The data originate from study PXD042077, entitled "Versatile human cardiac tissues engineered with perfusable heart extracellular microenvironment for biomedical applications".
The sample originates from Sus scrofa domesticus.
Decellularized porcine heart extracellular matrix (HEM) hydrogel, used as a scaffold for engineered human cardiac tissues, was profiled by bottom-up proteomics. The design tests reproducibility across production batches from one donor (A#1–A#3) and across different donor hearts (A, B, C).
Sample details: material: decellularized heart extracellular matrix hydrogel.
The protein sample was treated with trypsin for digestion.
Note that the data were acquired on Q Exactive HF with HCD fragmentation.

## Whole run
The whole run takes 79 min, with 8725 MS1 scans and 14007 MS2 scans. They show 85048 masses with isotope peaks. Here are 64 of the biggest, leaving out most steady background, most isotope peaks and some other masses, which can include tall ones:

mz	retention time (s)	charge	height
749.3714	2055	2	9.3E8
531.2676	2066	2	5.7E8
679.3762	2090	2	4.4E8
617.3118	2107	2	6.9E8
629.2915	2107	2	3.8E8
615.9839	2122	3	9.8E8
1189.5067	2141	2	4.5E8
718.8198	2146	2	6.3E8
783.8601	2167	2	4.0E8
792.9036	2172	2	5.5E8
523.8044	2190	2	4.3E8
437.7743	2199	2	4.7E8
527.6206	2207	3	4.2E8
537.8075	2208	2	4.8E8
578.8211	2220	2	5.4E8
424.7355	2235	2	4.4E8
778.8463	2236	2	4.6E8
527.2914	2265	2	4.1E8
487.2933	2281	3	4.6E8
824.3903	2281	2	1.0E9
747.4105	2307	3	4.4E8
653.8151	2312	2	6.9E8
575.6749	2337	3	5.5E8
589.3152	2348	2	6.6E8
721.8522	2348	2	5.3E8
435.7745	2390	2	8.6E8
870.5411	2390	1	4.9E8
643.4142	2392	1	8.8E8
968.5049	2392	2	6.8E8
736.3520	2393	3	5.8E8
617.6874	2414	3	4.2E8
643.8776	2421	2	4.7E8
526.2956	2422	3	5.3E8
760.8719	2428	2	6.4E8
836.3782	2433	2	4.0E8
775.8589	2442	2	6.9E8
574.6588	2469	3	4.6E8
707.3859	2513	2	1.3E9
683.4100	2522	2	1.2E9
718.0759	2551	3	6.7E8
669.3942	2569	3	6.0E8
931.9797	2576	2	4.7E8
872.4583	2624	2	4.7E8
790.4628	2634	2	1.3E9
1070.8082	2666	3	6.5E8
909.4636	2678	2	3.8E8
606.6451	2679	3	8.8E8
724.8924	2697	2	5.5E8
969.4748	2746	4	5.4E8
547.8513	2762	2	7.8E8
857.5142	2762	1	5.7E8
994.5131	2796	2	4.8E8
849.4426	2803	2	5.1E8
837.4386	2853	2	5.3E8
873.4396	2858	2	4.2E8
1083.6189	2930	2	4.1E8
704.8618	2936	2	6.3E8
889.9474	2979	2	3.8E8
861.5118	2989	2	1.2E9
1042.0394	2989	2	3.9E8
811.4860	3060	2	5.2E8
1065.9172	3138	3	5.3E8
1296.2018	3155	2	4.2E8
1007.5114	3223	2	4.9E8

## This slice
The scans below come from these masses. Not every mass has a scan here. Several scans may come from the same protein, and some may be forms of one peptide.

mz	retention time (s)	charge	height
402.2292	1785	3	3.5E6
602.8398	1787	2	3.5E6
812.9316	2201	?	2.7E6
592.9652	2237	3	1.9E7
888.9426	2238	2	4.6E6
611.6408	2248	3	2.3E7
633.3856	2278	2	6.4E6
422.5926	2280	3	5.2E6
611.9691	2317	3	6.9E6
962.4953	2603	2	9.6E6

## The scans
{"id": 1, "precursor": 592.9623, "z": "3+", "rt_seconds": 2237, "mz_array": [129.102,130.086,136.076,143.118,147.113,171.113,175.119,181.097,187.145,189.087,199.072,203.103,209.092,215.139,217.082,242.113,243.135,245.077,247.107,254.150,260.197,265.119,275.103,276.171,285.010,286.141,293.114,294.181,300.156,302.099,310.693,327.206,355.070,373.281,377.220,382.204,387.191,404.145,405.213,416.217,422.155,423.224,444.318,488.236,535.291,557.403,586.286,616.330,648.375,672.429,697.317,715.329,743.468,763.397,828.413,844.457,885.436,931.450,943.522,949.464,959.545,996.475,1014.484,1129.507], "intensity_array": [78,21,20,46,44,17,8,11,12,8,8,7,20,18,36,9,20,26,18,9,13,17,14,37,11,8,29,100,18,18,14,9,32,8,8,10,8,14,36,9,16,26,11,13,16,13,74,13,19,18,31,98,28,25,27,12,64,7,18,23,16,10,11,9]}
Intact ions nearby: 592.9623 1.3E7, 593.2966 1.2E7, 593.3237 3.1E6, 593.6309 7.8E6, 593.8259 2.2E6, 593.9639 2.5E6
Peak annotations: 294.18: y2, 715.33: y5, 129.10: y1-18, 586.29: y4, 885.44: y7, 143.12: int GL-28, 147.11: y1, 276.17: b2, 405.21: y3-18, 217.08: int DE-28, 697.32: y5-18, 293.11: int EY, 828.41: y6, 423.22: y3, 245.08: int DE, 763.40: b7, 949.46: b9, 130.09: y1-17, 243.14: int LE, 136.08: Imm-Y, 648.38: b6, 302.10: int DEG, 300.16: int EGL, 215.14: int LE-28, 265.12: int EY-28, 171.11: int GL, 535.29: b5, 422.16: int EYE, 404.15: int EYE-18, 275.10: int EY-18, 1014.48: y8, 382.20: b7^2, 996.48: y8-18, 1129.51: y9, 387.19: int TGLD, 377.22: b3, 286.14: int GLD, 203.10: int TT, 931.45: b9-18
Match: FKTTGLDEGLEYEFK
How sure: near certain, 99%
Alternative assignments: none close
Source protein: Titin (A0A8D0P1X1)

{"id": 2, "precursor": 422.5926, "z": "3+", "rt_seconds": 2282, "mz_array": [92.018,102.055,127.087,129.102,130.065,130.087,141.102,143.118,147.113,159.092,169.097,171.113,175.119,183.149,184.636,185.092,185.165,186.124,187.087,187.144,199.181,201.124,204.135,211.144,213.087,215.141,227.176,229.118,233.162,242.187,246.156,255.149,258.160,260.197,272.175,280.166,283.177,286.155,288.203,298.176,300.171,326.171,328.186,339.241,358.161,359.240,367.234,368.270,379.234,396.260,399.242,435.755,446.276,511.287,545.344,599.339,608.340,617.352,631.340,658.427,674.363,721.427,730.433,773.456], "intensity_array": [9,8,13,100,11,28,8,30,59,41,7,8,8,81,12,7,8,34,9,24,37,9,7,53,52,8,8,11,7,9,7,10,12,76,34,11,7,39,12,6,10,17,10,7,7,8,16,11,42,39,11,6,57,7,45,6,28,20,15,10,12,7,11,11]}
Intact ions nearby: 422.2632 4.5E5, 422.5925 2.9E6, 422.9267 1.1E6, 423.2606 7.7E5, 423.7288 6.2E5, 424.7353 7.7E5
Peak annotations: 129.10: y1-18, 260.20: y2, 147.11: y1, 446.28: y3, 545.34: y4, 379.23: b4-17, 159.09: Imm-W, 396.26: b4, 186.12: b2, 130.09: y1-17, 608.34: b6, 326.17: int IPD, 399.24: int IVW, 773.46: y6, 658.43: y5, 328.19: int DIV, 242.19: y2-18, 721.43: b7, 169.10: b2-17, 283.18: b3, 339.24: int KPI, 435.76: y7^2
Match: GKPIPDIVWLK
How sure: near certain, 99%
Alternative assignments: none close
Source protein: Titin (A0A8D0P1X1)

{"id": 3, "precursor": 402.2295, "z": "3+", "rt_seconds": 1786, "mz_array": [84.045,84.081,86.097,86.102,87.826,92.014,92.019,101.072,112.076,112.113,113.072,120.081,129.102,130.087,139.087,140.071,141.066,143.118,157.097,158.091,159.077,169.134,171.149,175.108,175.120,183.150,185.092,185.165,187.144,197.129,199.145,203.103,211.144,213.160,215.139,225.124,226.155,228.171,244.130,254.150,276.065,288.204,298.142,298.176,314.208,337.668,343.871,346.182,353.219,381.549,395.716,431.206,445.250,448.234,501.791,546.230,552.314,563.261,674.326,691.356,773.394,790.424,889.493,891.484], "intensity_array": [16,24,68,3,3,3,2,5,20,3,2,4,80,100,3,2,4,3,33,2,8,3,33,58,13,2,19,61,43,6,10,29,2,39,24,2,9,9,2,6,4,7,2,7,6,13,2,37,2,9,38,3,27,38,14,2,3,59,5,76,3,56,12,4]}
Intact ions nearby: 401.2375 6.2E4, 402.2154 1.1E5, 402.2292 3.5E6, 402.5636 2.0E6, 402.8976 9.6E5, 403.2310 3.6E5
Peak annotations: 691.36: y5, 86.10: Imm-L/I, 185.17: int LV-28, 563.26: y4, 175.11: a2, 790.42: y6, 187.14: int TL-28, 213.16: int LV, 448.23: y3, 395.72: y6^2, 346.18: y5^2, 171.15: int VV-28, 203.10: b2, 445.25: y7^2, 84.08: Imm-K-17, 215.14: int TL, 185.09: b2-18, 501.79: y8^2, 175.12: y1, 337.67: y5-17^2, 889.49: y7, 199.15: int VV, 228.17: int VK, 298.18: b3-18, 288.20: y2, 314.21: int TLV, 197.13: int TL-18, 674.33: y5-17, 276.07: int DC(cam), 773.39: y6-17, 431.21: y3-17, 552.31: y9^2, 546.23: y4-17, 158.09: y1-17, 244.13: int KD
Match: TTLVVKDC(cam)IR
How sure: near certain, 99%
Alternative assignments: none close
Source protein: Titin (A0A8D0P1X1)

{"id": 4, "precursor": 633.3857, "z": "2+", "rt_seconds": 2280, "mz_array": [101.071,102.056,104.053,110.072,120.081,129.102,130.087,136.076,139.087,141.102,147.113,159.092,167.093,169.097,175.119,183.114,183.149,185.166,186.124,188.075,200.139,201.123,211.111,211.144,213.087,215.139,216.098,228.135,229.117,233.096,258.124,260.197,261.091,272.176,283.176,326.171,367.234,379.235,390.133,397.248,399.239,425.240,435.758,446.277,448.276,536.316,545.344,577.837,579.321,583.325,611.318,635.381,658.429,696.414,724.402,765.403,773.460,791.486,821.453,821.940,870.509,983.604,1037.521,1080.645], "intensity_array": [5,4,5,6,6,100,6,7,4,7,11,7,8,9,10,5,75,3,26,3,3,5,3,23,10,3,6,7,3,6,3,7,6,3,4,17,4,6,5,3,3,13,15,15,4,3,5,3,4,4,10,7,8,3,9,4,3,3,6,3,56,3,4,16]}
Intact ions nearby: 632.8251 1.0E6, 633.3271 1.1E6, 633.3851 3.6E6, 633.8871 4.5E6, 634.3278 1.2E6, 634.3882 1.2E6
Same neutral mass as scan 2, at another charge and at about the same time. Recurring here: scan 2's b3, y1, y2, y3, y4, y5, y6 and y7^2.
Peak annotations: 129.10: y1-18, 870.51: y7, 186.12: b2, 326.17: int IPD, 1080.65: y9, 446.28: y3, 435.76: y7^2, 425.24: int PDIV, 147.11: y1, 611.32: int PDIVW, 724.40: int PDIVWL, 169.10: b2-17, 658.43: y5, 635.38: int PIPDIV, 159.09: Imm-W, 260.20: y2, 379.24: b4-17, 130.09: y1-17, 545.34: y4, 283.18: b3, 399.24: int IVW, 773.46: y6
Match: GKPIPDIVWLK
How sure: near certain, 99%
Alternative assignments: none close
Source protein: Titin (A0A8D0P1X1)

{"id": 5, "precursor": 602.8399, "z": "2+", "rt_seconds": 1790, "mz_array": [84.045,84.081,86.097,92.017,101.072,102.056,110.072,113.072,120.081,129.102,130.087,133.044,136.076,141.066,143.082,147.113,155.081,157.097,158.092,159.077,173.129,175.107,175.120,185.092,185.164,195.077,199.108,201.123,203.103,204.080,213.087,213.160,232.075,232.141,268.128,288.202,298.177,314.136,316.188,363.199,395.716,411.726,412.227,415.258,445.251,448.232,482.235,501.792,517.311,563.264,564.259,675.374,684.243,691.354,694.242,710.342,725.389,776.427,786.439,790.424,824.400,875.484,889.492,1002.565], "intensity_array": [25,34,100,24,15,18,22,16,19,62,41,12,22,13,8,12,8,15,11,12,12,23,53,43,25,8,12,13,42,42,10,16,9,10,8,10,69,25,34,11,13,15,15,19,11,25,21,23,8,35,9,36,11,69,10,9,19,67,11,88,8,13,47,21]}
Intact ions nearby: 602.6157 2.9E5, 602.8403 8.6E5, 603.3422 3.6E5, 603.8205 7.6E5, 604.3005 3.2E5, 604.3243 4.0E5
The same neutral mass as scan 3, at another charge and at about the same time. Recurring here: scan 3's y3, y4, y5, y6, y6^2, y7, y7^2 and y8^2.
Peak annotations: 86.10: Imm-L/I, 790.42: y6, 691.35: y5, 298.18: b3-18, 175.12: y1, 889.49: y7, 185.09: b2-18, 203.10: b2, 563.26: y4, 84.08: Imm-K-17, 316.19: b3, 448.23: y3, 185.16: int LV-28, 501.79: y8^2, 175.11: a2, 1002.57: y8, 415.26: b4, 213.16: int LV, 395.72: y6^2, 133.04: Imm-C(cam), 158.09: y1-17, 445.25: y7^2, 288.20: y2
Match: TTLVVKDC(cam)IR
How sure: near certain, 99%
Alternative assignments: none close
Source protein: Titin (A0A8D0P1X1)

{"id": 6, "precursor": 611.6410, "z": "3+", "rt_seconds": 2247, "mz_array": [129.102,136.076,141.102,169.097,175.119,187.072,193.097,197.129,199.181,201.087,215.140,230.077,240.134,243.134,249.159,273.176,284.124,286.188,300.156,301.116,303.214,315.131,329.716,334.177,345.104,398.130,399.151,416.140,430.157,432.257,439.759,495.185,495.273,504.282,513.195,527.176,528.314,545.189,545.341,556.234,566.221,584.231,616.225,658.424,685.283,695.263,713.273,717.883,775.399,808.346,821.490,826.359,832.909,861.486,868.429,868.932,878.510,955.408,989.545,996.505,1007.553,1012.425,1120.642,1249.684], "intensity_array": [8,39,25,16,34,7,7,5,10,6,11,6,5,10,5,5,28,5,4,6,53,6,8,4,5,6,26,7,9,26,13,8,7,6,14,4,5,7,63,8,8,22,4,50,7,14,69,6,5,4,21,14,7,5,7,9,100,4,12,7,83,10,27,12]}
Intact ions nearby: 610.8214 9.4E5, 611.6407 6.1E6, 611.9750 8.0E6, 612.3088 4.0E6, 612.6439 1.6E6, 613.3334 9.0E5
Peak annotations: 878.51: y7, 1007.55: y8, 713.27: b8, 545.34: y4, 303.21: y2, 658.42: y5, 136.08: Imm-Y, 175.12: y1, 284.12: b3, 1120.64: y9, 432.26: y3, 399.15: b4, 141.10: a2, 584.23: b7, 821.49: y6, 169.10: b2, 695.26: b8-18, 826.36: b9, 513.20: b6, 439.76: y7^2, 989.55: y8-18, 1249.68: y10, 215.14: int EI-28, 243.13: int EI, 1012.43: b11, 868.93: y16^2 iso1, 566.22: b7-18, 556.23: a7, 329.72: y5^2, 495.19: b6-18, 685.28: a8, 868.43: y16^2, 495.27: y8-18^2, 187.07: int AD, 832.91: y15^2, 230.08: int DGG, 201.09: int AE, 504.28: y8^2, 717.88: y13^2, 301.12: int DGGA, 315.13: int GGAE, 273.18: y4^2, 286.19: y2-17, 775.40: y14^2, 528.31: y4-17, 345.10: int DDGG, 861.49: y7-17, 808.35: b9-18, 300.16: int IEG, 334.18: int GYI, 955.41: b10
Match: PADDGGAEIEGYILEKR
How sure: near certain, 99%
Alternative assignments: none close
Source protein: Titin (A0A8D0P1X1)

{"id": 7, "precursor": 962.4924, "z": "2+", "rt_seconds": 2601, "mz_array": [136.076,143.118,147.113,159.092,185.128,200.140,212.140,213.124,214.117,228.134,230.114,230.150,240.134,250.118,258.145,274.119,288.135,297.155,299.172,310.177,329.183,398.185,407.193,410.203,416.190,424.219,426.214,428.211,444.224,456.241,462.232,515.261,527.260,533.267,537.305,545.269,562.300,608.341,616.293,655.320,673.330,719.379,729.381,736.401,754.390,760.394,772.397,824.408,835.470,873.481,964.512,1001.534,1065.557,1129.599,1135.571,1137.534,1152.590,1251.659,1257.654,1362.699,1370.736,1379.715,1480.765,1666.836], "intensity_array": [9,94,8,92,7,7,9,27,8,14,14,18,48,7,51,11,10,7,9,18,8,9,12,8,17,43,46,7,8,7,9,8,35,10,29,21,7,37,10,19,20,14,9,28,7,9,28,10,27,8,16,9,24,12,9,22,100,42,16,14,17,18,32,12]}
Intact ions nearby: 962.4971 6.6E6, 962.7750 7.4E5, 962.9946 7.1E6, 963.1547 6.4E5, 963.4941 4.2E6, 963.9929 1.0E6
Peak annotations: 1152.59: y10, 143.12: a1, 159.09: Imm-W, 258.15: b2, 240.13: b2-18, 426.21: b3-18, 424.22: y3, 1251.66: y11, 608.34: y5, 527.26: b4-18, 1480.77: y13, 537.31: y4, 736.40: y6, 772.40: b6, 835.47: y7, 1065.56: y9, 545.27: b4, 673.33: b5, 655.32: b5-18, 310.18: y2, 230.15: a2, 1379.72: y12, 416.19: int WTQ, 964.51: y8, 230.11: int TQ, 228.13: int QV, 719.38: y6-17, 1362.70: y12-17, 1666.84: y14, 407.19: y3-17, 274.12: int SW, 288.14: int WT, 1135.57: y10-17, 299.17: int VQA, 136.08: Imm-Y, 462.23: int ALNY, 398.19: int WTQ-18, 329.18: int TQV, 515.26: int WTQV, 147.11: y1, 444.22: b3, 200.14: int QV-28, 185.13: int AL, 754.39: b6-18, 428.21: int EVQA
Match: (cam)-LSWTQVSTEVQALNYK
How sure: likely, 70%
Alternative assignments: none close
Source protein: Titin (A0A8D0P1X1), if the peptide is right

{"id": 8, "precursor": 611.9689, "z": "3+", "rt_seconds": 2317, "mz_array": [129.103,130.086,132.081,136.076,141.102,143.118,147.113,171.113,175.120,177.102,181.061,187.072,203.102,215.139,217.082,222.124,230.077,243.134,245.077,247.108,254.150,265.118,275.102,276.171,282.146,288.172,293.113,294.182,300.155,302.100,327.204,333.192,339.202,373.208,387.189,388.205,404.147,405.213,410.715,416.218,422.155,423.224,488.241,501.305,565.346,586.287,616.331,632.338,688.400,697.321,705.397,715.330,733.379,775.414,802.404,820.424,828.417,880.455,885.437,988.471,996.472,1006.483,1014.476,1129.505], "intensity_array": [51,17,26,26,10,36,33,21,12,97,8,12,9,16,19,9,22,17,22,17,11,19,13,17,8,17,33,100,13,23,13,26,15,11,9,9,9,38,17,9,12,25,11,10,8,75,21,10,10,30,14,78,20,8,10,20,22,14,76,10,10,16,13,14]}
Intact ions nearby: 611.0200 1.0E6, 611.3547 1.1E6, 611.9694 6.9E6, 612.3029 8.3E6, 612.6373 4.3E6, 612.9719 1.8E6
Relative to scan 1, this peptide measures about 57.02 Da heavier. Shared peaks include that scan's y2, y3, y4, y5, y6, y7, y8 and y9. Shifted by that mass, divided by the ion's charge: scan 1's b2 to 333.19, b6 to 705.40, b7 to 820.42, b7^2 to 410.72, b9 to 1006.48.
Peak annotations: 294.18: y2, 177.10: a1, 715.33: y5, 885.44: y7, 586.29: y4, 129.10: y1-18, 405.21: y3-18, 143.12: int GL-28, 293.11: int EY, 147.11: y1, 697.32: y5-18, 333.19: b2, 136.08: Imm-Y, 423.22: y3, 302.10: int DEG, 828.42: y6, 245.08: int DE, 171.11: int GL, 820.42: b7, 217.08: int DE-28, 265.12: int EY-28, 276.17: y2-18, 410.72: b7^2, 243.13: int LE, 130.09: y1-17, 215.14: int LE-28, 1006.48: b9, 1129.51: y9, 705.40: b6, 1014.48: y8, 275.10: int EY-18, 300.16: int EGL, 422.16: int EYE, 187.07: int EG, 373.21: int TTGL, 802.40: b7-18, 996.47: y8-18, 988.47: b9-18, 387.19: int TGLD, 404.15: int EYE-18, 203.10: int TT, 282.15: int EGL-18
Match: (cam)-FKTTGLDEGLEYEFK
How sure: toss-up, 60%
Alternative assignments: FK(cam)TTGLDEGLEYEFK (long shot, 5%)
The peaks do not settle the modification site.
Source protein: Titin (A0A8D0P1X1), if the peptide is right

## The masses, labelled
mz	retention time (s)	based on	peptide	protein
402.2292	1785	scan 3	TTLVVKDC(cam)IR	Titin (A0A8D0P1X1)
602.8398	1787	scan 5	TTLVVKDC(cam)IR	Titin (A0A8D0P1X1)
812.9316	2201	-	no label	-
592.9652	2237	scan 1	FKTTGLDEGLEYEFK	Titin (A0A8D0P1X1)
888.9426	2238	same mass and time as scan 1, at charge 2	FKTTGLDEGLEYEFK	Titin (A0A8D0P1X1)
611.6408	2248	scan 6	PADDGGAEIEGYILEKR	Titin (A0A8D0P1X1)
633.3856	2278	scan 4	GKPIPDIVWLK	Titin (A0A8D0P1X1)
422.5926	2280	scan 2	GKPIPDIVWLK	Titin (A0A8D0P1X1)
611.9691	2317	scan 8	(cam)-FKTTGLDEGLEYEFK (uncertain)	Titin (A0A8D0P1X1), if the peptide is right
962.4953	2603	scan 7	(cam)-LSWTQVSTEVQALNYK (uncertain)	Titin (A0A8D0P1X1), if the peptide is right

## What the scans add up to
- Scans 1, 2, 3, 4, 5 and 6: 4 peptides of Titin (A0A8D0P1X1). These scans cover residues 18172-18186, 18341-18351, 18372-18381 and 18533-18549 of its 27034 residues. Scans 7 and 8 may belong here too.